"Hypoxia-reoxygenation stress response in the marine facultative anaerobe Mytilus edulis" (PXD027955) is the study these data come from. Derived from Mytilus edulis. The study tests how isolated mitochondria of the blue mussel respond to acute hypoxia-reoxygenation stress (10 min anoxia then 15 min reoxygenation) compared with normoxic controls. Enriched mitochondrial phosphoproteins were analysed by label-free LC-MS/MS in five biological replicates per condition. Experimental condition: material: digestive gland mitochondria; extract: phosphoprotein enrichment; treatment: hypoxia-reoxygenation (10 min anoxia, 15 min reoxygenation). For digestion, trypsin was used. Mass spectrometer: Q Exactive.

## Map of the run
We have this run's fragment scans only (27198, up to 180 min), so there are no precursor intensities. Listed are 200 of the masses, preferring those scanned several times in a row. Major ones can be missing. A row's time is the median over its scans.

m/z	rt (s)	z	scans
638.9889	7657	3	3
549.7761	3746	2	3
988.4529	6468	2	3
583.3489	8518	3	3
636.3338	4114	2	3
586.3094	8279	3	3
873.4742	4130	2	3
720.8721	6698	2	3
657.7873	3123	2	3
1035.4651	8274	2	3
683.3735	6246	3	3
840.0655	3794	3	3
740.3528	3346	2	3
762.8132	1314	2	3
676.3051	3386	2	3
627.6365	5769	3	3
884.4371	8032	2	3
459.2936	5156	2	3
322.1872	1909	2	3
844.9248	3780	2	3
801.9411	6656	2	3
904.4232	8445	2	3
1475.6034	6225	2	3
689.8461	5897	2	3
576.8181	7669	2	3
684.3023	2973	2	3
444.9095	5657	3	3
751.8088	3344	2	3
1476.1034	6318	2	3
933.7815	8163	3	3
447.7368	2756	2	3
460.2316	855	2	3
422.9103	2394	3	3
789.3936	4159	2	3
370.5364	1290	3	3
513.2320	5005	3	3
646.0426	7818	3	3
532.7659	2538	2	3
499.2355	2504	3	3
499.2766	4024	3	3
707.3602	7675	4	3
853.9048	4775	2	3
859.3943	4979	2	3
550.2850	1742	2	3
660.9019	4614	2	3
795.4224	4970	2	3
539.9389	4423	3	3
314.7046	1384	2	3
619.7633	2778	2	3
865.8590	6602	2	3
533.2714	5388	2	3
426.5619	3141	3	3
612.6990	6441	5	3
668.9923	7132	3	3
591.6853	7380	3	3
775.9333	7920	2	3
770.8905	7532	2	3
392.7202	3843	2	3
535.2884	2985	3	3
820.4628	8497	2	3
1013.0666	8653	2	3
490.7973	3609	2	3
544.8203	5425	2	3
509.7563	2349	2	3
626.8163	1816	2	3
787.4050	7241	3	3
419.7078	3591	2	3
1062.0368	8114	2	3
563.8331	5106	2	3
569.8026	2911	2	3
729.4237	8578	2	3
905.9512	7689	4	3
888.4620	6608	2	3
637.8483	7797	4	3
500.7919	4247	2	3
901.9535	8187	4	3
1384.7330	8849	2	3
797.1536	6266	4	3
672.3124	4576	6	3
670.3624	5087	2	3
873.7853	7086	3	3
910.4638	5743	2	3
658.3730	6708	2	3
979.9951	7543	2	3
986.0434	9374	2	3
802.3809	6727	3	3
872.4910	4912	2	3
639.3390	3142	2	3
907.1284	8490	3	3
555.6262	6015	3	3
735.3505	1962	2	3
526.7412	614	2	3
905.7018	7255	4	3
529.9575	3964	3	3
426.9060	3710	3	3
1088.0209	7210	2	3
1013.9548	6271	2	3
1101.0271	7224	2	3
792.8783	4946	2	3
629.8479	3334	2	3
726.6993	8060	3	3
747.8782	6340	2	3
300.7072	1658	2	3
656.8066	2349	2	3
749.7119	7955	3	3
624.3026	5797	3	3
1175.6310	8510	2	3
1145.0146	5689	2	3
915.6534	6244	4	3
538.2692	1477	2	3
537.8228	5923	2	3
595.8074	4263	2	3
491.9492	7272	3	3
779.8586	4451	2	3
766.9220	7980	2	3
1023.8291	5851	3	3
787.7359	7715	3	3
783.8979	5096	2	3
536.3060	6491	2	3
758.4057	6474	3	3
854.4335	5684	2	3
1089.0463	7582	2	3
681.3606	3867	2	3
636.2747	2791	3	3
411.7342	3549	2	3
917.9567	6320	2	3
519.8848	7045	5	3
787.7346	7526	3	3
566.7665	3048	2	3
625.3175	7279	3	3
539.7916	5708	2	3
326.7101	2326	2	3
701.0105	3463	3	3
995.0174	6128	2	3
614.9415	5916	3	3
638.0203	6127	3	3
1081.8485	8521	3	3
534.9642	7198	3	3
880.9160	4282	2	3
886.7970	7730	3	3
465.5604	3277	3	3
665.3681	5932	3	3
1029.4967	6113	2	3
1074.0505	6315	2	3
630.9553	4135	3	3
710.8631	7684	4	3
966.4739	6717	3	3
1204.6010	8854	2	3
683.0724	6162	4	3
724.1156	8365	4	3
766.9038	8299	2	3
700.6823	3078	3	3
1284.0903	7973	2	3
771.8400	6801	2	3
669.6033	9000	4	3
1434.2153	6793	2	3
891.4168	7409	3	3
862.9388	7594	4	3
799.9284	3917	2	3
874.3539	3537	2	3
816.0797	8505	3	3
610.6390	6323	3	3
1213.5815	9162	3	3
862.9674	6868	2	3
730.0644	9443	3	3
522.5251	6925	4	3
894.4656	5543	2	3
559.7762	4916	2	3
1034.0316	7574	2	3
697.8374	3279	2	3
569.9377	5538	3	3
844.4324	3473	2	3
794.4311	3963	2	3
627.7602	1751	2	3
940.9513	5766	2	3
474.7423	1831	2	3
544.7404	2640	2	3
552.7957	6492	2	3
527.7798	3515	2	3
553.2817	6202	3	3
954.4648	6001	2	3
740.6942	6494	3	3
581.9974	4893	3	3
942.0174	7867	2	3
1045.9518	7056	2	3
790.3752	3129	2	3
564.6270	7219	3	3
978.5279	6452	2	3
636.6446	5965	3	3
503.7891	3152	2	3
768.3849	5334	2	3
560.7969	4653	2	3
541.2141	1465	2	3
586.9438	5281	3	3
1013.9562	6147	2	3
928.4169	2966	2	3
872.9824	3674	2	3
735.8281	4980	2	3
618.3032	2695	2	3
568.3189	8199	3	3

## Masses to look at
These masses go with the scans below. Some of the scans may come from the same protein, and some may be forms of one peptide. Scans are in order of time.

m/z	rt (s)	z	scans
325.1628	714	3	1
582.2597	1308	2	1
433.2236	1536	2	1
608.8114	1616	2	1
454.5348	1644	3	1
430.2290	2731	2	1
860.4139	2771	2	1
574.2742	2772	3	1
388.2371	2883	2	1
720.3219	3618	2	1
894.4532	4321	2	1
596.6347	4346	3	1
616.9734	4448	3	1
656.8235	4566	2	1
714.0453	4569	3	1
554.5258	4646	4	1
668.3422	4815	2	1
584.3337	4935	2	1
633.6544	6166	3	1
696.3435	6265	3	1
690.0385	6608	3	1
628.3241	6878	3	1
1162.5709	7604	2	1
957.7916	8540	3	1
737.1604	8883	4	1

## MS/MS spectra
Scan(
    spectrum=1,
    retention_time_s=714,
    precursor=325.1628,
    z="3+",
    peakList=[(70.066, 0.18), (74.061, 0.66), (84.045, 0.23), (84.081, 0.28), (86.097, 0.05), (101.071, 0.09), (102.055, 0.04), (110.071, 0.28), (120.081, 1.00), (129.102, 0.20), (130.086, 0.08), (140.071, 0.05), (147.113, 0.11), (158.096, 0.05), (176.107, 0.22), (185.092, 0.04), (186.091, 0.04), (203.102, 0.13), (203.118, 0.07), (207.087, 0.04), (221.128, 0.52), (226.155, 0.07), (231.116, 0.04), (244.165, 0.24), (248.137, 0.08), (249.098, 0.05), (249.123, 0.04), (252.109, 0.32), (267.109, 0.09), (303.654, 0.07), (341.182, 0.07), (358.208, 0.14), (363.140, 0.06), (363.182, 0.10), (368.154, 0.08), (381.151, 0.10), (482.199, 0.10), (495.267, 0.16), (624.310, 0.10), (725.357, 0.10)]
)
First choice: TFTEHNPK (confident)
Protein: Amine oxidase (MEDL_63363, A0A8S3VA73)
Annotated peaks:
m/z 70.066: imm(P)
m/z 74.061: y1²⁺
m/z 84.045: imm(E-H2O)
m/z 84.081: imm(K-NH3)
m/z 102.055: imm(E)
m/z 110.071: imm(H)
m/z 120.081: imm(F)
m/z 129.102: y1-H2O
m/z 130.086: y1-NH3
m/z 147.113: y1
m/z 221.128: a2
m/z 226.155: y2-H2O
m/z 244.165: y2
m/z 248.137: y4²⁺
m/z 249.098: internal-EH-H2O
m/z 249.123: b2
m/z 252.109: internal-HN
m/z 267.109: internal-EH
m/z 303.654: y5-H2O²⁺
m/z 341.182: y3-NH3
m/z 358.208: y3
m/z 363.140: internal-EHN-H2O
m/z 363.182: y6²⁺
m/z 368.154: internal-TEH
m/z 381.151: internal-EHN
m/z 482.199: internal-TEHN
m/z 495.267: y4
m/z 624.310: y5
m/z 725.357: y6

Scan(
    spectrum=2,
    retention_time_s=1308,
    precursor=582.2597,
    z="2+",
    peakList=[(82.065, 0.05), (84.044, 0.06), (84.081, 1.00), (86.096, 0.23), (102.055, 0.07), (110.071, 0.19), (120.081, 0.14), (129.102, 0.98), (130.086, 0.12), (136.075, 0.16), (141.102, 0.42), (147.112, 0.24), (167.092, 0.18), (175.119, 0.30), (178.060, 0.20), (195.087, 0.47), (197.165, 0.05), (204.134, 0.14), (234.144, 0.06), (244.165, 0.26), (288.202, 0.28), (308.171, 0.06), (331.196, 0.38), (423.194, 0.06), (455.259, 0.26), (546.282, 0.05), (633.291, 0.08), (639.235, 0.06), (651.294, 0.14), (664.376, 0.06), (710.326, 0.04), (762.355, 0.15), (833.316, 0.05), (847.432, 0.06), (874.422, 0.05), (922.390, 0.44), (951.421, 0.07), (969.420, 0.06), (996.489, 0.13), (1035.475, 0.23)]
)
First choice: no reliable match

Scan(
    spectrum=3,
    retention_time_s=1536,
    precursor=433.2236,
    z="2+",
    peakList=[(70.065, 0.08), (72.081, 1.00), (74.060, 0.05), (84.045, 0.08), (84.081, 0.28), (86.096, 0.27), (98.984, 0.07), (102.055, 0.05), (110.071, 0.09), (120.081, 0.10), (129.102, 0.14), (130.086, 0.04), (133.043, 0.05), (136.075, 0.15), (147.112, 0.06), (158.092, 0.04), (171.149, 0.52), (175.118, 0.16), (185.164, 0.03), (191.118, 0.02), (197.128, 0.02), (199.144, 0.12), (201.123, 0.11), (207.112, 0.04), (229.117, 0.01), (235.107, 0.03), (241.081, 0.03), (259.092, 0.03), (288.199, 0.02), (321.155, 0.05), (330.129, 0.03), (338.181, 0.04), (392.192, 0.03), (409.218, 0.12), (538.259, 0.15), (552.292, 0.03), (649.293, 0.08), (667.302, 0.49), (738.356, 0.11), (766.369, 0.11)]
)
First choice: VVEEAYR (confident)
Protein: 2-methoxy-6-polyprenyl-1,4-benzoquinol methylase, mitochondrial (MEDL_4631, A0A8S3PZL6)
Annotated peaks:
m/z 72.081: imm(V)
m/z 84.045: imm(E-H2O)
m/z 102.055: imm(E)
m/z 136.075: imm(Y)
m/z 158.092: y1-NH3
m/z 171.149: a2
m/z 175.118: y1
m/z 199.144: b2
m/z 201.123: internal-VE-CO
m/z 207.112: internal-AY-CO
m/z 229.117: internal-VE
m/z 235.107: internal-AY
m/z 241.081: internal-EE-H2O
m/z 259.092: internal-EE
m/z 321.155: y2-NH3
m/z 330.129: internal-EEA
m/z 338.181: y2
m/z 392.192: y3-NH3
m/z 409.218: y3
m/z 538.259: y4
m/z 649.293: y5-H2O
m/z 667.302: y5
m/z 766.369: y6

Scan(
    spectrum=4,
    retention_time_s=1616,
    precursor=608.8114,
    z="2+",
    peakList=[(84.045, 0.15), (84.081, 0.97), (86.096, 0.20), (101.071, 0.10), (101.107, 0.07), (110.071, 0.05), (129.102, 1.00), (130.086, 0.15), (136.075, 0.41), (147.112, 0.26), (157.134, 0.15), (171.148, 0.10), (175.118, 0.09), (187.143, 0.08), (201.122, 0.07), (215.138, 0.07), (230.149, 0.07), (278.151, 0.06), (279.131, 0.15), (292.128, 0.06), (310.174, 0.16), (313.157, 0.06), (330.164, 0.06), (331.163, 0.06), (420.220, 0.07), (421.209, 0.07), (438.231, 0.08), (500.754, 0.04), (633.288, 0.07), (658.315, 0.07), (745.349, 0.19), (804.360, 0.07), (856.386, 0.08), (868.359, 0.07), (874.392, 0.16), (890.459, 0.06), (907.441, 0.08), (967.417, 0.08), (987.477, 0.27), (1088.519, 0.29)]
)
First choice: KTLESGYQYK (confident)
Protein: K07071 (MEDL_22467, A0A8S3RI05)
Annotated peaks:
m/z 84.045: imm(E-H2O)
m/z 84.081: imm(K-NH3)
m/z 86.096: imm(L/I)
m/z 101.071: imm(Q)
m/z 101.107: a1
m/z 129.102: y1-H2O
m/z 130.086: y1-NH3
m/z 136.075: imm(Y)
m/z 147.112: y1
m/z 187.143: internal-TL-CO
m/z 215.138: internal-TL
m/z 230.149: b2
m/z 292.128: internal-YQ
m/z 310.174: y2
m/z 330.164: internal-LES
m/z 420.220: y3-H2O
m/z 421.209: y3-NH3
m/z 438.231: y3
m/z 658.315: y5
m/z 745.349: y6
m/z 856.386: y7-H2O
m/z 874.392: y7
m/z 907.441: b8
m/z 987.477: y8
m/z 1088.519: y9

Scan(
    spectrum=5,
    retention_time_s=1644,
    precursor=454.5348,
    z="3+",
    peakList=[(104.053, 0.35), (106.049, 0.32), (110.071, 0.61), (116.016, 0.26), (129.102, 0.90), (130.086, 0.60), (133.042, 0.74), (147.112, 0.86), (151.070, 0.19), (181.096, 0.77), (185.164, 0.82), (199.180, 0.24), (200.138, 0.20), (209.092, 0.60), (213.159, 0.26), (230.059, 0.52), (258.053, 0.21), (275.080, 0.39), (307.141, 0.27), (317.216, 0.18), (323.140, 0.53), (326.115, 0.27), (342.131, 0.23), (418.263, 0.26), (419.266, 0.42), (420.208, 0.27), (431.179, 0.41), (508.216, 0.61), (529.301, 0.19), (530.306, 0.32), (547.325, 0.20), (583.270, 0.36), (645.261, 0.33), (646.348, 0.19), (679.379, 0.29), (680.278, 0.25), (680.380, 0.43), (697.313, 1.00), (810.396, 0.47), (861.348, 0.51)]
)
First choice: C(+57.02)NLLSEHSNC(+57.02)K (confident)
Protein: Integrin beta (MEDL_31186, A0A8S3SKP9)
Annotated peaks:
m/z 110.071: imm(H)
m/z 129.102: y1-H2O
m/z 130.086: y1-NH3
m/z 133.042: a1
m/z 147.112: y1
m/z 258.053: b2-NH3
m/z 275.080: b2
m/z 307.141: y2
m/z 323.140: y5²⁺
m/z 431.179: y7²⁺
m/z 508.216: y4
m/z 861.348: y7

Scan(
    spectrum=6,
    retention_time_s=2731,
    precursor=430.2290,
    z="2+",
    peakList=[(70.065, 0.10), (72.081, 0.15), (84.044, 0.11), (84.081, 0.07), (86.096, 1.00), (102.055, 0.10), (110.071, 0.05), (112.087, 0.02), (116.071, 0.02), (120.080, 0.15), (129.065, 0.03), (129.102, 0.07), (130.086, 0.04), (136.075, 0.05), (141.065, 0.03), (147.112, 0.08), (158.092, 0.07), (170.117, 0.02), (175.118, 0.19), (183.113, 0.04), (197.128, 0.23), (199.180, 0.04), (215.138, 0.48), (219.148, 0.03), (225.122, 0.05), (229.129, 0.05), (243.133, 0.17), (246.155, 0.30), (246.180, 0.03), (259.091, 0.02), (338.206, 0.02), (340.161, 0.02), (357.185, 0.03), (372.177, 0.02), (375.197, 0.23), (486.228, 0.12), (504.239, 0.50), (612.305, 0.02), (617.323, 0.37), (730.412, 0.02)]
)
First choice: ELLEEAR (confident)
Protein: Receptor protein-tyrosine kinase (MEDL_55070, A0A8S3UNZ7)
Annotated peaks:
m/z 84.044: imm(E-H2O)
m/z 86.096: imm(L/I)
m/z 102.055: a1
m/z 112.087: imm(R-NH3)
m/z 158.092: y1-NH3
m/z 175.118: y1
m/z 215.138: a2
m/z 225.122: b2-H2O
m/z 229.129: y2-NH3
m/z 243.133: b2
m/z 246.155: y2
m/z 259.091: internal-EE
m/z 338.206: b3-H2O
m/z 357.185: y3-H2O
m/z 372.177: internal-LEE
m/z 375.197: y3
m/z 486.228: y4-H2O
m/z 504.239: y4
m/z 617.323: y5
m/z 730.412: y6

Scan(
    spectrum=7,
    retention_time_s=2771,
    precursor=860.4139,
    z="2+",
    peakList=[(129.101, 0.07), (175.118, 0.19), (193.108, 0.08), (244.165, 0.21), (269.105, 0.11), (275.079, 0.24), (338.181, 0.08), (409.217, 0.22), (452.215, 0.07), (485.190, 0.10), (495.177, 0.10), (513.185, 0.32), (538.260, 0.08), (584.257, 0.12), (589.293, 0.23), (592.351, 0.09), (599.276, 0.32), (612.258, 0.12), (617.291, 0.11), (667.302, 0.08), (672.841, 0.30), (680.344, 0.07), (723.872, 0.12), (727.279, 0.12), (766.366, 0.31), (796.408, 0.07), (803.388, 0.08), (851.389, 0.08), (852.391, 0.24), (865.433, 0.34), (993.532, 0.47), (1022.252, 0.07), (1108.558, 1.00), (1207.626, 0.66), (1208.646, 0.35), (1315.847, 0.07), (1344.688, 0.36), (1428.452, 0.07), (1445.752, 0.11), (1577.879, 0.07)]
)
Against scan 3, the neutral mass is about 854.38 Da heavier. The peaks in common include scan 3's y1, y2, y3, y4, y5 and y6.
First choice: NC(+57.02)THVDKVVEEAYR (probable)
Protein: 2-methoxy-6-polyprenyl-1,4-benzoquinol methylase, mitochondrial (MEDL_4631, A0A8S3PZL6)
Annotated peaks:
m/z 175.118: y1
m/z 275.079: b2
m/z 338.181: y2
m/z 409.217: y3
m/z 485.190: a4
m/z 495.177: b4-H2O
m/z 513.185: b4
m/z 538.260: y4
m/z 584.257: a5
m/z 612.258: b5
m/z 667.302: y5
m/z 672.841: y11²⁺
m/z 727.279: b6
m/z 766.366: y6
m/z 803.388: y13²⁺
m/z 865.433: y7
m/z 993.532: y8
m/z 1108.558: y9
m/z 1207.626: y10
m/z 1344.688: y11

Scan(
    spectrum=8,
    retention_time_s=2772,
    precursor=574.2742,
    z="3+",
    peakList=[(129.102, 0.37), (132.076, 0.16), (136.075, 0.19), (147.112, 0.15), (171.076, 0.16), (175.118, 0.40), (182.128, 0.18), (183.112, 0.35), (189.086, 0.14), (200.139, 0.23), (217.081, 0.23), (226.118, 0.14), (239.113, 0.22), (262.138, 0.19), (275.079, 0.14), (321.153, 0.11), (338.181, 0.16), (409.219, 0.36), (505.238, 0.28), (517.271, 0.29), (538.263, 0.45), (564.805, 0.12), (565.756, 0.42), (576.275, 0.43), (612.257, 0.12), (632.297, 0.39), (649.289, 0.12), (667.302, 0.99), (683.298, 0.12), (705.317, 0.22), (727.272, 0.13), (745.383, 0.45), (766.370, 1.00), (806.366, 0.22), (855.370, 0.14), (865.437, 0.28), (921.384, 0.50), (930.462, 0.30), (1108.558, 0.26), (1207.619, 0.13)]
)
First choice: NC(+57.02)THVDKVVEEAYR at M+1 (confident)
Protein: 2-methoxy-6-polyprenyl-1,4-benzoquinol methylase, mitochondrial (MEDL_4631, A0A8S3PZL6)
Annotated peaks:
m/z 136.075: imm(Y)
m/z 175.118: y1
m/z 239.113: internal-TH
m/z 275.079: b2
m/z 321.153: y2-NH3
m/z 338.181: y2
m/z 409.219: y3
m/z 538.263: y4
m/z 612.257: b5
m/z 649.289: y5-H2O
m/z 667.302: y5
m/z 683.298: b12-NH3²⁺
m/z 727.272: b6
m/z 766.370: y6
m/z 855.370: b7
m/z 865.437: y7
m/z 1108.558: y9
m/z 1207.619: y10

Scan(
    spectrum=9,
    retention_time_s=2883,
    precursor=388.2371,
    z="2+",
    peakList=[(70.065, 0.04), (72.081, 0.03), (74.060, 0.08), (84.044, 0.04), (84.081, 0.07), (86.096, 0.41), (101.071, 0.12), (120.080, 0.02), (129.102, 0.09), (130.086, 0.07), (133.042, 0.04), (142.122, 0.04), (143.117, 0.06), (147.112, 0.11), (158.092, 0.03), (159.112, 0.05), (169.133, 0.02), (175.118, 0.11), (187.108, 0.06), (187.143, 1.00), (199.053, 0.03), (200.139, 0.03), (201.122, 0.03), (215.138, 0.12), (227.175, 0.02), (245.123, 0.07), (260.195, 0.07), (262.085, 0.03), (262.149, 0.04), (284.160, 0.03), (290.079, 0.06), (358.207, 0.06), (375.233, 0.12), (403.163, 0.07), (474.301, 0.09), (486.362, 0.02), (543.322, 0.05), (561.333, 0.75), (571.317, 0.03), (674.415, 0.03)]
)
First choice: TLSVLSR (confident)
Protein: Amine oxidase (MEDL_63363, A0A8S3VA73)
Annotated peaks:
m/z 72.081: imm(V)
m/z 74.060: a1
m/z 86.096: imm(L/I)
m/z 158.092: y1-NH3
m/z 159.112: internal-SV-CO
m/z 175.118: y1
m/z 187.108: internal-SV
m/z 187.143: a2
m/z 201.122: internal-LS
m/z 215.138: b2
m/z 245.123: y2-NH3
m/z 262.149: y2
m/z 284.160: b3-H2O
m/z 358.207: y3-NH3
m/z 375.233: y3
m/z 474.301: y4
m/z 543.322: y5-H2O
m/z 561.333: y5
m/z 674.415: y6

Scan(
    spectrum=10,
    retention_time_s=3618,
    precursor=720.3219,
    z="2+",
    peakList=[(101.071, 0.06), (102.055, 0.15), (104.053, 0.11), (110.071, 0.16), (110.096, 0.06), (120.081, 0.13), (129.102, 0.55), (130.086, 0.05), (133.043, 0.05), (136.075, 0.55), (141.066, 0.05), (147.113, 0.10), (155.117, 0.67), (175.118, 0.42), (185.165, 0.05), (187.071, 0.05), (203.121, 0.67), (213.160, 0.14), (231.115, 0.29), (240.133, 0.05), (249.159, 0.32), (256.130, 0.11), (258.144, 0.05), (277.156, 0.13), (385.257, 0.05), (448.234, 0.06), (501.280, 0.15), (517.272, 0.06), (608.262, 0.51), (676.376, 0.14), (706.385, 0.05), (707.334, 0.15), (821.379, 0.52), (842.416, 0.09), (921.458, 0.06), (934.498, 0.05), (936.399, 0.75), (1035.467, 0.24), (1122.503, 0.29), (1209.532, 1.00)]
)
First choice: VMSSVDNVC(+57.02)C(+57.02)IR (confident)
Protein: Receptor protein-tyrosine kinase (MEDL_55070, A0A8S3UNZ7)
Annotated peaks:
m/z 104.053: imm(M)
m/z 133.043: imm(C(cam))
m/z 175.118: y1
m/z 203.121: a2
m/z 231.115: b2
m/z 448.234: y3
m/z 608.262: y4
m/z 707.334: y5
m/z 821.379: y6
m/z 936.399: y7
m/z 1035.467: y8
m/z 1122.503: y9
m/z 1209.532: y10

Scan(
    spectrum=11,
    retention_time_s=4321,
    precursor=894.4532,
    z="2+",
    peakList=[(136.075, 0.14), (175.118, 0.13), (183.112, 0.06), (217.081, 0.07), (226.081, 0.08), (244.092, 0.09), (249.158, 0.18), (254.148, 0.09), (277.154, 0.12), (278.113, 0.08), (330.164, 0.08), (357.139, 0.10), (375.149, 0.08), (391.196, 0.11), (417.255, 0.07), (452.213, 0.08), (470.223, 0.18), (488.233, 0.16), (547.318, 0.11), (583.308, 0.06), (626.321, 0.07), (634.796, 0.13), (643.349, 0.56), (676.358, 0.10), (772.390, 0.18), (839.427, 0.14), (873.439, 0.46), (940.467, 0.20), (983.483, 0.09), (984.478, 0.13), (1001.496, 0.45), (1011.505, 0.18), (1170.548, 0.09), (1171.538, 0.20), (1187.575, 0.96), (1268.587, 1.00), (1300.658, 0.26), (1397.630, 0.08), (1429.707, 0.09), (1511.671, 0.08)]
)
First choice: LSASEIWQTEPENKR (confident)
Protein: Amine oxidase (MEDL_63363, A0A8S3VA73)
Annotated peaks:
m/z 175.118: y1
m/z 183.112: b2-H2O
m/z 217.081: internal-SE
m/z 226.081: internal-EN-H2O
m/z 244.092: internal-EN
m/z 254.148: b3-H2O
m/z 330.164: internal-SEI
m/z 375.149: internal-SASE
m/z 417.255: y3
m/z 470.223: b5-H2O
m/z 488.233: b5
m/z 583.308: b6-H2O
m/z 626.321: y5-NH3
m/z 643.349: y5
m/z 772.390: y6
m/z 873.439: y7
m/z 983.483: y8-H2O
m/z 984.478: y8-NH3
m/z 1001.496: y8
m/z 1170.548: y9-NH3
m/z 1187.575: y9
m/z 1300.658: y10
m/z 1429.707: y11
Likely also present: LYNEPC(+57.02)ATYETASLR/2 at m/z 894.42, with b2 277.154, b3 391.196, y5 547.318, y6 676.358, y7 839.427, y8 940.467, y9 1011.505, y10 1171.538, y11 1268.587, y12 1397.630, y13 1511.671

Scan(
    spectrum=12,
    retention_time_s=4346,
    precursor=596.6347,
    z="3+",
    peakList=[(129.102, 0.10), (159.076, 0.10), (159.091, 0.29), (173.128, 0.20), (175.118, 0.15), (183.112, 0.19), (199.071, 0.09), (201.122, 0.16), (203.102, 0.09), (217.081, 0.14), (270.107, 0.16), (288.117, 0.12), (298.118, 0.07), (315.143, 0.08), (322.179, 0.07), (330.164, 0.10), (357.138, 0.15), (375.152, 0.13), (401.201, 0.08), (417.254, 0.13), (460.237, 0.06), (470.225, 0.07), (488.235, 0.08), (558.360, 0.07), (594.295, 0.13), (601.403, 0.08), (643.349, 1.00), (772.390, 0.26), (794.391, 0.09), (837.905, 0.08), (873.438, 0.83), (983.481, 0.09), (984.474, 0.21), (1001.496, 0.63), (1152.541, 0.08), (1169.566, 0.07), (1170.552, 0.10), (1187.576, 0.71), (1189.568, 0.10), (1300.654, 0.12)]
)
Same neutral mass as scan 11, at another charge and at about the same time. Recurring here: scan 11's y1, y3, y5, y6, y7, y8, y9 and y10.
First choice: LSASEIWQTEPENKR (confident)
Protein: Amine oxidase (MEDL_63363, A0A8S3VA73)
Annotated peaks:
m/z 159.076: internal-SA
m/z 159.091: imm(W)
m/z 173.128: a2
m/z 175.118: y1
m/z 183.112: b2-H2O
m/z 199.071: internal-SE-H2O
m/z 201.122: b2
m/z 217.081: internal-SE
m/z 270.107: internal-ASE-H2O
m/z 288.117: internal-ASE
m/z 315.143: internal-WQ
m/z 322.179: y5²⁺
m/z 330.164: internal-SEI
m/z 375.152: internal-SASE
m/z 401.201: internal-ASEI
m/z 417.254: y3
m/z 460.237: a5
m/z 470.225: b5-H2O
m/z 488.235: b5
m/z 594.295: y9²⁺
m/z 643.349: y5
m/z 772.390: y6
m/z 794.391: y13²⁺
m/z 837.905: y14²⁺
m/z 873.438: y7
m/z 983.481: y8-H2O
m/z 984.474: y8-NH3
m/z 1001.496: y8
m/z 1169.566: y9-H2O
m/z 1170.552: y9-NH3
m/z 1187.576: y9
m/z 1300.654: y10

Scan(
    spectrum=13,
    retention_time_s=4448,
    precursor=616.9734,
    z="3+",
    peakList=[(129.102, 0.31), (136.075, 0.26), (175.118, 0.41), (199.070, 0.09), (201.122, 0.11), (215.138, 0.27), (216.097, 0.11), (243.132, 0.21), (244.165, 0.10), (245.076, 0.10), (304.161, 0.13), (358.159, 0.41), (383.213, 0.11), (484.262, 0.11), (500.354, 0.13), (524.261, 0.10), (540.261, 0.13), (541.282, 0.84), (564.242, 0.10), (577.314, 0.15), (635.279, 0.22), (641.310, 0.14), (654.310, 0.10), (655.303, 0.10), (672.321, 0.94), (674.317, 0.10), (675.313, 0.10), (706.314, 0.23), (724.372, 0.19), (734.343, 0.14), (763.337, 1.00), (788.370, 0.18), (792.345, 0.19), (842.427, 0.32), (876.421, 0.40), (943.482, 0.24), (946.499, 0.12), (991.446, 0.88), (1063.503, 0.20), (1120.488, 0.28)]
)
First choice: TNDGKFEITGIMGTAHR at M+1 (confident)
Protein: Uncharacterized protein (MEDL_26751, A0A8S3S0T1)
Annotated peaks:
m/z 175.118: y1
m/z 199.070: b2-NH3
m/z 216.097: b2
m/z 383.213: y3
m/z 484.262: y4
m/z 541.282: y5
m/z 654.310: b12²⁺
m/z 672.321: y6
m/z 674.317: b13-NH3²⁺
m/z 792.345: b7
m/z 842.427: y8
m/z 943.482: y9
m/z 1063.503: b10

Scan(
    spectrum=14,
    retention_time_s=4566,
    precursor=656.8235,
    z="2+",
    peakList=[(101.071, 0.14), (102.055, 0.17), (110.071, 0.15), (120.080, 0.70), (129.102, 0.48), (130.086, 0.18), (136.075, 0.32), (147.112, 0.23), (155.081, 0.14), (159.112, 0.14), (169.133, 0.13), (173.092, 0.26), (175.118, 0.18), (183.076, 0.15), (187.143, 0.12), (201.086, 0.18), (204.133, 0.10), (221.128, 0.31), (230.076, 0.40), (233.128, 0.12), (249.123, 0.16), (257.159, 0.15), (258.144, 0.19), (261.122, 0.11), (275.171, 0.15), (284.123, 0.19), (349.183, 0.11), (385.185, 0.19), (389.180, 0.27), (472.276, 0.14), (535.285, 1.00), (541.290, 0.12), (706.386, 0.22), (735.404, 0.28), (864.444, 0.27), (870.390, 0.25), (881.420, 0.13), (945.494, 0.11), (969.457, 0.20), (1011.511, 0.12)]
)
First choice: EATFESLPYQK (confident)
Protein: KIF4 (MEDL_65382, A0A8S3V8A4)
Annotated peaks:
m/z 101.071: imm(Q)
m/z 102.055: a1
m/z 120.080: imm(F)
m/z 129.102: y1-H2O
m/z 130.086: y1-NH3
m/z 136.075: imm(Y)
m/z 147.112: y1
m/z 173.092: a2
m/z 183.076: b2-H2O
m/z 201.086: b2
m/z 221.128: internal-TF-CO
m/z 233.128: internal-PY-CO
m/z 249.123: internal-TF
m/z 257.159: y2-H2O
m/z 258.144: y2-NH3
m/z 261.122: internal-PY
m/z 275.171: y2
m/z 284.123: b3-H2O
m/z 389.180: internal-PYQ
m/z 535.285: y4
m/z 735.404: y6
m/z 864.444: y7
m/z 1011.511: y8

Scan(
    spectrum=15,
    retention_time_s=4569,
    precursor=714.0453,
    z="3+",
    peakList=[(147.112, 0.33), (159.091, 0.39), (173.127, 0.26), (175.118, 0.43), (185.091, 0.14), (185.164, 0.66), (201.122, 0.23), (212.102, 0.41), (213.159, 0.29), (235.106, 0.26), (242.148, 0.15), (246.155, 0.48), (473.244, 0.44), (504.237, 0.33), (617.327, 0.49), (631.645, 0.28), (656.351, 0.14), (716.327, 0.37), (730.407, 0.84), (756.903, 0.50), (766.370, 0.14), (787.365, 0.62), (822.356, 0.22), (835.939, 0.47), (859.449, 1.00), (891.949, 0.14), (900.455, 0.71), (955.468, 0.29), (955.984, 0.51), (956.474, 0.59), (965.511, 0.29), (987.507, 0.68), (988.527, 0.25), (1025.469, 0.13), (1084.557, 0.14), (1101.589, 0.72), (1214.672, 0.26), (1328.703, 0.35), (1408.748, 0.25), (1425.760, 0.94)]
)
Against scan 6, this peptide measures about 1280.67 Da heavier. The peaks in common include that scan's y1, y2, y4, y5 and y6.
First choice: VLQEGTSPNLNKELLEEAR (confident)
Protein: Receptor protein-tyrosine kinase (MEDL_55070, A0A8S3UNZ7)
Annotated peaks:
m/z 175.118: y1
m/z 185.091: internal-SP
m/z 185.164: a2
m/z 212.102: internal-PN
m/z 213.159: b2
m/z 242.148: internal-LQ
m/z 246.155: y2
m/z 504.237: y4
m/z 617.327: y5
m/z 656.351: y11-NH3²⁺
m/z 730.407: y6
m/z 756.903: y13²⁺
m/z 835.939: y15²⁺
m/z 859.449: y7
m/z 891.949: y16-NH3²⁺
m/z 900.455: y16²⁺
m/z 955.468: y17-H2O²⁺
m/z 955.984: y17-NH3²⁺
m/z 1084.557: y9-NH3
m/z 1101.589: y9
m/z 1214.672: y10
m/z 1328.703: y11
m/z 1408.748: y12-NH3
m/z 1425.760: y12

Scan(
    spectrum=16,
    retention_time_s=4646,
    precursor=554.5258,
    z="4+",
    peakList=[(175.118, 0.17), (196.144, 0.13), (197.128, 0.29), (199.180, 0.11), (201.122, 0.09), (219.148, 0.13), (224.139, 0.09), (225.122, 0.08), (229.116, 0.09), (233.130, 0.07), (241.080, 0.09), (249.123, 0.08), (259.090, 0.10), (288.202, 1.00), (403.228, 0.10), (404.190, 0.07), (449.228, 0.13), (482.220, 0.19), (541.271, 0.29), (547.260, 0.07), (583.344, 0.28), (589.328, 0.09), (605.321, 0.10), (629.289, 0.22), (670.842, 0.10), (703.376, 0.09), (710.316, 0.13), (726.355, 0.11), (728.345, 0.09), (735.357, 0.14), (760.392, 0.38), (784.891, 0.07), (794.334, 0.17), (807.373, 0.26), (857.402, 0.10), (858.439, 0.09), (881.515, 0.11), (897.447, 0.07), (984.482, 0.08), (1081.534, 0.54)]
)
First choice: QLEEFVEMKPSHGNSVDLR (confident)
Protein: small monomeric GTPase (MEDL_65875, A0A8S3VE28)
Annotated peaks:
m/z 175.118: y1
m/z 201.122: internal-VE-CO
m/z 224.139: b2-H2O
m/z 225.122: b2-NH3
m/z 229.116: internal-VE
m/z 241.080: internal-EE-H2O
m/z 259.090: internal-EE
m/z 288.202: y2
m/z 403.228: y3
m/z 449.228: y8²⁺
m/z 482.220: b4-H2O
m/z 541.271: y10²⁺
m/z 589.328: y5
m/z 605.321: y11²⁺
m/z 629.289: b5-H2O
m/z 670.842: y12²⁺
m/z 703.376: y6
m/z 726.355: y13-H2O²⁺
m/z 728.345: b12²⁺
m/z 735.357: y13²⁺
m/z 760.392: y7
m/z 784.891: y14²⁺
m/z 857.402: b15²⁺
m/z 897.447: y8
m/z 984.482: y9
m/z 1081.534: y10

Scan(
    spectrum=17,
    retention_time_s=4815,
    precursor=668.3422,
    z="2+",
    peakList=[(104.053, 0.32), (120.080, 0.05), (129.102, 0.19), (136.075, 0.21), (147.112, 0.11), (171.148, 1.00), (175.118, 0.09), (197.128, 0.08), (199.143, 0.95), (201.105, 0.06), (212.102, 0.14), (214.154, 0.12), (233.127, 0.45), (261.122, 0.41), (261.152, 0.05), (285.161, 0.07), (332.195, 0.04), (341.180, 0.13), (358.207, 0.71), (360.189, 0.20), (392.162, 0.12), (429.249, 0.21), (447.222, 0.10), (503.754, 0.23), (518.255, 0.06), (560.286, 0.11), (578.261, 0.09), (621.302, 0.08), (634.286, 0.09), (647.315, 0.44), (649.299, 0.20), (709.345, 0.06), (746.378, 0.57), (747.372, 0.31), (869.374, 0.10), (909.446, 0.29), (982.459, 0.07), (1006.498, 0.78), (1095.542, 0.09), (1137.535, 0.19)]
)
First choice: VVMPYVSMAPNK (confident)
Protein: Integrin beta (MEDL_31186, A0A8S3SKP9)
Annotated peaks:
m/z 104.053: imm(M)
m/z 129.102: y1-H2O
m/z 136.075: imm(Y)
m/z 147.112: y1
m/z 171.148: a2
m/z 199.143: b2
m/z 212.102: internal-PN
m/z 233.127: internal-PY-CO
m/z 261.122: internal-PY
m/z 261.152: y2
m/z 341.180: y3-NH3
m/z 358.207: y3
m/z 360.189: internal-PYV
m/z 392.162: internal-MPY
m/z 429.249: y4
m/z 447.222: internal-PYVS
m/z 503.754: y9²⁺
m/z 560.286: y5
m/z 578.261: internal-PYVSM
m/z 647.315: y6
m/z 649.299: internal-PYVSMA
m/z 746.378: y7
m/z 909.446: y8
m/z 1006.498: y9
m/z 1137.535: y10
Likely also present: QILIC(+57.02)GYGEVGK/2 at m/z 668.85, with y7 709.345, y8 869.374, y9 982.459, y10 1095.542

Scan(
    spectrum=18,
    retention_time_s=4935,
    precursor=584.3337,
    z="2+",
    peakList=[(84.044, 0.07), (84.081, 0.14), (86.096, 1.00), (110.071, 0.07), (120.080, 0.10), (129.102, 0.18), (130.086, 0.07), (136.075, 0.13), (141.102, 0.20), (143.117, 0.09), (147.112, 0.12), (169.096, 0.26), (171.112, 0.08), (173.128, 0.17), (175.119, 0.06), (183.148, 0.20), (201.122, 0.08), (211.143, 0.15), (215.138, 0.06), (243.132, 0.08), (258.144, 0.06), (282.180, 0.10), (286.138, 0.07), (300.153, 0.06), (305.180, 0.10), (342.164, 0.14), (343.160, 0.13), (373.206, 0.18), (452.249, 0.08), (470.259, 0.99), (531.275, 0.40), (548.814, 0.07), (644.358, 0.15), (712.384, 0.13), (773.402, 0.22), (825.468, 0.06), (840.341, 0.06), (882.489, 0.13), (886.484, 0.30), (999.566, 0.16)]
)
First choice: APLLELPEGTK (confident)
Protein: Receptor protein-tyrosine kinase (MEDL_55070, A0A8S3UNZ7)
Annotated peaks:
m/z 84.044: imm(E-H2O)
m/z 84.081: imm(K-NH3)
m/z 86.096: imm(L/I)
m/z 129.102: y1-H2O
m/z 130.086: y1-NH3
m/z 141.102: a2
m/z 147.112: y1
m/z 169.096: b2
m/z 183.148: internal-PL-CO
m/z 211.143: internal-PL
m/z 215.138: internal-LE-CO
m/z 243.132: internal-LE
m/z 282.180: b3
m/z 305.180: y3
m/z 531.275: y5
m/z 548.814: y10²⁺
m/z 644.358: y6
m/z 773.402: y7
m/z 886.484: y8
m/z 999.566: y9

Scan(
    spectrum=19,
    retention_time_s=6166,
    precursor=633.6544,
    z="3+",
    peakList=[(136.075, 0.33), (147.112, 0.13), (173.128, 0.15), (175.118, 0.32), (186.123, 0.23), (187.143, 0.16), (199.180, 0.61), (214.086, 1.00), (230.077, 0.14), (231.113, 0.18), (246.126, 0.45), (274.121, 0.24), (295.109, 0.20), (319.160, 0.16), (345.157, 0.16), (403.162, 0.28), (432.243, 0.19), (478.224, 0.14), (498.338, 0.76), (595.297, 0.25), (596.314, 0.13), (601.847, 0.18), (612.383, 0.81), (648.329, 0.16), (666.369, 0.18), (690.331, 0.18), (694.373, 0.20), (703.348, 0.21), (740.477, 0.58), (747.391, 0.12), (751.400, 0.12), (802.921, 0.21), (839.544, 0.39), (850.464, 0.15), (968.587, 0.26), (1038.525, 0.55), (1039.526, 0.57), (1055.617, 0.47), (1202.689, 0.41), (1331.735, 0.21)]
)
First choice: FM(+15.99)C(+57.02)LEFSEVKNPLLR (confident)
Protein: 2-methoxy-6-polyprenyl-1,4-benzoquinol methylase, mitochondrial (MEDL_4631, A0A8S3PZL6)
Annotated peaks:
m/z 175.118: y1
m/z 231.113: b2-CH4SO
m/z 246.126: internal-C(+57.02)L-CO
m/z 274.121: internal-C(+57.02)L
m/z 295.109: b2
m/z 403.162: internal-C(+57.02)LE
m/z 498.338: y4
m/z 601.847: y10²⁺
m/z 612.383: y5
m/z 666.369: y11²⁺
m/z 740.477: y6
m/z 802.921: y13²⁺
m/z 839.544: y7
m/z 968.587: y8
m/z 1055.617: y9
m/z 1202.689: y10
m/z 1331.735: y11
Likely also present: LIGGMVVYIGDK/2 at m/z 632.85, with y1 147.112, y3 319.160, y4 432.243, y6 694.373, y10 1038.525

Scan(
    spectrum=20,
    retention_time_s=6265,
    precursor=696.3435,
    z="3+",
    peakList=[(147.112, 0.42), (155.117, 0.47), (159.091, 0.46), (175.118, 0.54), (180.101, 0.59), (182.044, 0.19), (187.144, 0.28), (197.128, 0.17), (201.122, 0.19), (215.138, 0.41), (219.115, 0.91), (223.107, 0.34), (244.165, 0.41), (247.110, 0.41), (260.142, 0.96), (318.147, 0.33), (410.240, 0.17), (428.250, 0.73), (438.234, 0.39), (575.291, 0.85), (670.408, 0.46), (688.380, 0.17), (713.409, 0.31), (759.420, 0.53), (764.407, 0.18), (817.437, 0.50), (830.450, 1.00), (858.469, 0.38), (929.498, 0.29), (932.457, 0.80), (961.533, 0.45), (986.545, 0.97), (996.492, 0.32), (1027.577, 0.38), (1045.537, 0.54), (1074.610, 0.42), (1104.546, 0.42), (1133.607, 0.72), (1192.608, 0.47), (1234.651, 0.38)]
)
First choice: M(+15.99)VSYENLTFGVAAIHSGFK (confident)
Protein: 2-methoxy-6-polyprenyl-1,4-benzoquinol methylase, mitochondrial (MEDL_4631, A0A8S3PZL6)
Annotated peaks:
m/z 147.112: y1
m/z 219.115: a2
m/z 247.110: b2
m/z 438.234: y4
m/z 575.291: y5
m/z 688.380: y6
m/z 759.420: y7
m/z 830.450: y8
m/z 986.545: y10
m/z 1133.607: y11
m/z 1234.651: y12

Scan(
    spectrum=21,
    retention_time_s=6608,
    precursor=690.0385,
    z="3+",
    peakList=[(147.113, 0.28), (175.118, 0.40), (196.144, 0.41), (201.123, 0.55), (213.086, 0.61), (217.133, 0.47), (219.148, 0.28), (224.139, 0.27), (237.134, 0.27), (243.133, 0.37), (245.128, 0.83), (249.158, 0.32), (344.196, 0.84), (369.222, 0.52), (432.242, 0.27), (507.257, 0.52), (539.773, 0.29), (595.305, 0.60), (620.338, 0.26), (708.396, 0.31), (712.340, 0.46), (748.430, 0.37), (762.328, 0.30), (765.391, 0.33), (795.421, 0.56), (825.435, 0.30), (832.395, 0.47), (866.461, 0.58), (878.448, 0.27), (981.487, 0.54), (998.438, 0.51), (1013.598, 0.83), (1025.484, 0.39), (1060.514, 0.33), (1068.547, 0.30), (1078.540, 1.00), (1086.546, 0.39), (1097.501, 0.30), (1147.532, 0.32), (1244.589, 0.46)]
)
First choice: IKPFVYIEPDASLYDAVK (confident)
Protein: PRKAG (MEDL_5895, A0A8S3Q857)
Annotated peaks:
m/z 147.113: y1
m/z 344.196: internal-PFV
m/z 432.242: y4
m/z 507.257: internal-PFVY
m/z 539.773: y10²⁺
m/z 595.305: y5
m/z 708.396: y6
m/z 748.430: b6
m/z 795.421: y7
m/z 866.461: y8
m/z 981.487: y9
m/z 1078.540: y10
Likely also present: HVVNFDLPSDIEEYVHR/3 at m/z 690.34, with y1 175.118, b2 237.134, b6 712.340, y6 832.395, y9 1147.532, y10 1244.589

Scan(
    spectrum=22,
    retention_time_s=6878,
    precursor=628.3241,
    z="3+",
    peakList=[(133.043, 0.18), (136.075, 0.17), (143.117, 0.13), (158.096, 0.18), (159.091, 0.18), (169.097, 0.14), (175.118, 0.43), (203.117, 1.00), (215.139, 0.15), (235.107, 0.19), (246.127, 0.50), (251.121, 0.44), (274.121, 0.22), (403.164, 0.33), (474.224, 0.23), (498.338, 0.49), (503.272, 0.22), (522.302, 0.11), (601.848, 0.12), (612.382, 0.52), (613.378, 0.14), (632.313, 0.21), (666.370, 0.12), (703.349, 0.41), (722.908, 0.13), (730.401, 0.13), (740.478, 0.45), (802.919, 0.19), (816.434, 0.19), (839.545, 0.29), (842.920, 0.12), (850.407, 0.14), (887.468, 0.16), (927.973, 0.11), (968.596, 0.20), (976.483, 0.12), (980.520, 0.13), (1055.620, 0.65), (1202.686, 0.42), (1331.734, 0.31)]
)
Compared with scan 19, this peptide measures about 15.99 Da lighter. The peaks in common include that scan's y7, y8, y9, y10, y10²⁺, y11, y11²⁺ and y13²⁺.
First choice: FMC(+57.02)LEFSEVKNPLLR (confident)
Protein: 2-methoxy-6-polyprenyl-1,4-benzoquinol methylase, mitochondrial (MEDL_4631, A0A8S3PZL6)
Annotated peaks:
m/z 133.043: imm(C(cam))
m/z 175.118: y1
m/z 235.107: internal-FS
m/z 246.127: internal-C(+57.02)L-CO
m/z 251.121: a2
m/z 274.121: internal-C(+57.02)L
m/z 403.164: internal-C(+57.02)LE
m/z 498.338: y4
m/z 601.848: y10²⁺
m/z 612.382: y5
m/z 666.370: y11²⁺
m/z 722.908: y12²⁺
m/z 740.478: y6
m/z 802.919: y13²⁺
m/z 839.545: y7
m/z 968.596: y8
m/z 1055.620: y9
m/z 1202.686: y10
m/z 1331.734: y11

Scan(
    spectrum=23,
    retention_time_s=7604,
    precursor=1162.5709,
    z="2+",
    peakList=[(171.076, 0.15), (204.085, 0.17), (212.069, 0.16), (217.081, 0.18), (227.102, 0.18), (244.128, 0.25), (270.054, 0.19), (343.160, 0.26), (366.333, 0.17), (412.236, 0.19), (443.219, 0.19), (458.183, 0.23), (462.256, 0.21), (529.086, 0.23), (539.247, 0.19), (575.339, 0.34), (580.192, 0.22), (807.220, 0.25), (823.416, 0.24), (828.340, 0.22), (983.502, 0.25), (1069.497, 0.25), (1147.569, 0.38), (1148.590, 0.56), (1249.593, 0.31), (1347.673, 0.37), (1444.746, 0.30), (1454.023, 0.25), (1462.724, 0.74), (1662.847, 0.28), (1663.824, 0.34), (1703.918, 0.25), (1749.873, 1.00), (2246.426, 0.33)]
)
First choice: TDATSVSSLDTVENLTDIDSIK (probable)
Protein: Conserved oligomeric Golgi complex subunit 4 (MEDL_29724, A0A8S3S600)
Annotated peaks:
m/z 217.081: b2
m/z 343.160: internal-VEN
m/z 458.183: b5-H2O
m/z 462.256: y4
m/z 575.339: y5
m/z 823.416: y15-NH3²⁺
m/z 1147.569: y10
m/z 1462.724: y13
m/z 1662.847: y15
m/z 1749.873: y16

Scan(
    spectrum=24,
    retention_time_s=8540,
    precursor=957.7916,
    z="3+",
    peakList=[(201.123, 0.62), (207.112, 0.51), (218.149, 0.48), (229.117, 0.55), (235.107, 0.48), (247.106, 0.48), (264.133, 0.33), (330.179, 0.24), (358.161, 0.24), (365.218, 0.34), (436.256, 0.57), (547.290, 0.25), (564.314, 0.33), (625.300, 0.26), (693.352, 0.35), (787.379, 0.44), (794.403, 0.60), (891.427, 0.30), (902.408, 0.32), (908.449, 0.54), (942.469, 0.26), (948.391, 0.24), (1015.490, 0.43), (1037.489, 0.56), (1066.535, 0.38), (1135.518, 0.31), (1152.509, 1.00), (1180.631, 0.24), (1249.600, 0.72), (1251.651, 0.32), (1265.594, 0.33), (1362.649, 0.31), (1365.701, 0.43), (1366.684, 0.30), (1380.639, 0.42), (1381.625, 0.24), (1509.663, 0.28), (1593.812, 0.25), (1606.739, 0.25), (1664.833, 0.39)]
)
First choice: FSLDSDLDKLDIEDLDENTEQAFAK (probable)
Protein: PRKAG (MEDL_5895, A0A8S3Q857)
Annotated peaks:
m/z 201.123: y2-NH3
m/z 207.112: a2
m/z 218.149: y2
m/z 229.117: internal-LD
m/z 235.107: b2
m/z 330.179: b3-H2O
m/z 358.161: internal-DIE
m/z 365.218: y3
m/z 436.256: y4
m/z 547.290: y5-NH3
m/z 564.314: y5
m/z 625.300: b11²⁺
m/z 693.352: y6
m/z 794.403: y7
m/z 891.427: y8-NH3
m/z 908.449: y8
m/z 1037.489: y9
m/z 1152.509: y10
m/z 1249.600: b11
m/z 1265.594: y11
m/z 1362.649: y24²⁺
m/z 1380.639: y12
m/z 1509.663: y13
m/z 1606.739: b14

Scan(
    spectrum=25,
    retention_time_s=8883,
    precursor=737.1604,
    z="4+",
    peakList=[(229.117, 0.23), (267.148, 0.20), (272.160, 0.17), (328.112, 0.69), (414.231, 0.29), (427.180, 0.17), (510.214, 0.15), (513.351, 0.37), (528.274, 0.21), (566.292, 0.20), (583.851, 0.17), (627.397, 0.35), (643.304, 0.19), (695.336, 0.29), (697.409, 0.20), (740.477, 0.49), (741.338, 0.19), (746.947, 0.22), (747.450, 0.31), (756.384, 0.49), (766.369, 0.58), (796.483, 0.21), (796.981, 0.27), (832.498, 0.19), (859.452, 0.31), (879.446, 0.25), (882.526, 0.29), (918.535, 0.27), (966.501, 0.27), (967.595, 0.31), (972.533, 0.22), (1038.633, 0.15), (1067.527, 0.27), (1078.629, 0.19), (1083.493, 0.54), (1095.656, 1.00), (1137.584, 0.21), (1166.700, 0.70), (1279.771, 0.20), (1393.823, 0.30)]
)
First choice: DINKN(+0.98)GIPDDVTAVVNLAGANILNPLKR (likely) / DIN(+0.98)KNGIPDDVTAVVNLAGANILNPLKR (unlikely)
Protein: K07071 (MEDL_22467, A0A8S3RI05)
Annotated peaks, taking the likeliest candidate:
m/z 229.117: b2
m/z 272.160: internal-VTA
m/z 328.112: internal-PDD
m/z 414.231: internal-KN(+0.98)GI
m/z 427.180: internal-PDDV
m/z 513.351: y4
m/z 583.851: y11²⁺
m/z 627.397: y5
m/z 643.304: b6
m/z 697.409: y13²⁺
m/z 740.477: y6
m/z 746.947: y14²⁺
m/z 747.450: y14²⁺ iso1
m/z 756.384: b7
m/z 796.483: y15²⁺
m/z 796.981: y15²⁺ iso1
m/z 882.526: y17²⁺
m/z 967.595: y8
m/z 1038.633: y9
m/z 1078.629: y10-NH3
m/z 1083.493: b10
m/z 1095.656: y10
m/z 1166.700: y11
m/z 1279.771: y12
m/z 1393.823: y13

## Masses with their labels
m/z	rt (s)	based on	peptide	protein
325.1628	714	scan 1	TFTEHNPK	Amine oxidase (A0A8S3VA73)
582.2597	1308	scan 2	unlabelled	-
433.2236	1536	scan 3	VVEEAYR	2-methoxy-6-polyprenyl-1,4-benzoquinol methylase, mitochondrial (A0A8S3PZL6)
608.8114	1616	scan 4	KTLESGYQYK	K07071 (A0A8S3RI05)
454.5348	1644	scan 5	C(+57.02)NLLSEHSNC(+57.02)K	Integrin beta (A0A8S3SKP9)
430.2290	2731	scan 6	ELLEEAR	Receptor protein-tyrosine kinase (A0A8S3UNZ7)
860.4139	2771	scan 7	NC(+57.02)THVDKVVEEAYR	2-methoxy-6-polyprenyl-1,4-benzoquinol methylase, mitochondrial (A0A8S3PZL6)
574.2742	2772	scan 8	NC(+57.02)THVDKVVEEAYR at M+1	2-methoxy-6-polyprenyl-1,4-benzoquinol methylase, mitochondrial (A0A8S3PZL6)
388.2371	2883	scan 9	TLSVLSR	Amine oxidase (A0A8S3VA73)
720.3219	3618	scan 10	VMSSVDNVC(+57.02)C(+57.02)IR	Receptor protein-tyrosine kinase (A0A8S3UNZ7)
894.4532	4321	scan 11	LSASEIWQTEPENKR	Amine oxidase (A0A8S3VA73)
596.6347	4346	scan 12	LSASEIWQTEPENKR	Amine oxidase (A0A8S3VA73)
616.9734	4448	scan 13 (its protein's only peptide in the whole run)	TNDGKFEITGIMGTAHR at M+1	Uncharacterized protein (A0A8S3S0T1) (rests on one peptide)
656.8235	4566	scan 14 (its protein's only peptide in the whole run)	EATFESLPYQK	KIF4 (A0A8S3V8A4) (rests on one peptide)
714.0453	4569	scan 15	VLQEGTSPNLNKELLEEAR	Receptor protein-tyrosine kinase (A0A8S3UNZ7)
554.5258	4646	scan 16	QLEEFVEMKPSHGNSVDLR	small monomeric GTPase (A0A8S3VE28)
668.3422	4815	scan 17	VVMPYVSMAPNK	Integrin beta (A0A8S3SKP9)
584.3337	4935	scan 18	APLLELPEGTK	Receptor protein-tyrosine kinase (A0A8S3UNZ7)
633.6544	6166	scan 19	FM(+15.99)C(+57.02)LEFSEVKNPLLR	2-methoxy-6-polyprenyl-1,4-benzoquinol methylase, mitochondrial (A0A8S3PZL6)
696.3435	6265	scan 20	M(+15.99)VSYENLTFGVAAIHSGFK	2-methoxy-6-polyprenyl-1,4-benzoquinol methylase, mitochondrial (A0A8S3PZL6)
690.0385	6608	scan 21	IKPFVYIEPDASLYDAVK	PRKAG (A0A8S3Q857)
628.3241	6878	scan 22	FMC(+57.02)LEFSEVKNPLLR	2-methoxy-6-polyprenyl-1,4-benzoquinol methylase, mitochondrial (A0A8S3PZL6)
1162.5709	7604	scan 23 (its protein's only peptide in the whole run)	TDATSVSSLDTVENLTDIDSIK	Conserved oligomeric Golgi complex subunit 4 (A0A8S3S600) (rests on one peptide)
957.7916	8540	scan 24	FSLDSDLDKLDIEDLDENTEQAFAK	PRKAG (A0A8S3Q857)
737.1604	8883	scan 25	DINKN(+0.98)GIPDDVTAVVNLAGANILNPLKR (site uncertain)	K07071 (A0A8S3RI05)

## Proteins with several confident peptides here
- Scans 1, 9, 11 and 12: 3 peptides of Amine oxidase (MEDL_63363, A0A8S3VA73). These scans cover residues 568-575, 760-766 and 866-880 of its 926 residues.
- Scans 3, 7, 8, 19, 20 and 22: 4 peptides of 2-methoxy-6-polyprenyl-1,4-benzoquinol methylase, mitochondrial (MEDL_4631, A0A8S3PZL6). These scans cover residues 215-228, 236-250 and 302-320 of its 321 residues.
- Scans 4 and 25: 2 peptides of K07071 (MEDL_22467, A0A8S3RI05). These scans cover residues 43-70 and 273-282 of its 295 residues.
- Scans 5 and 17: 2 peptides of Integrin beta (MEDL_31186, A0A8S3SKP9). These scans cover residues 94-104 and 212-223 of its 232 residues.
- Scans 6, 10, 15 and 18: 4 peptides of Receptor protein-tyrosine kinase (MEDL_55070, A0A8S3UNZ7). These scans cover residues 876-906 and 1202-1212 of its 1405 residues.
- Scans 21 and 24: 2 peptides of PRKAG (MEDL_5895, A0A8S3Q857). These scans cover residues 289-313 and 407-424 of its 618 residues.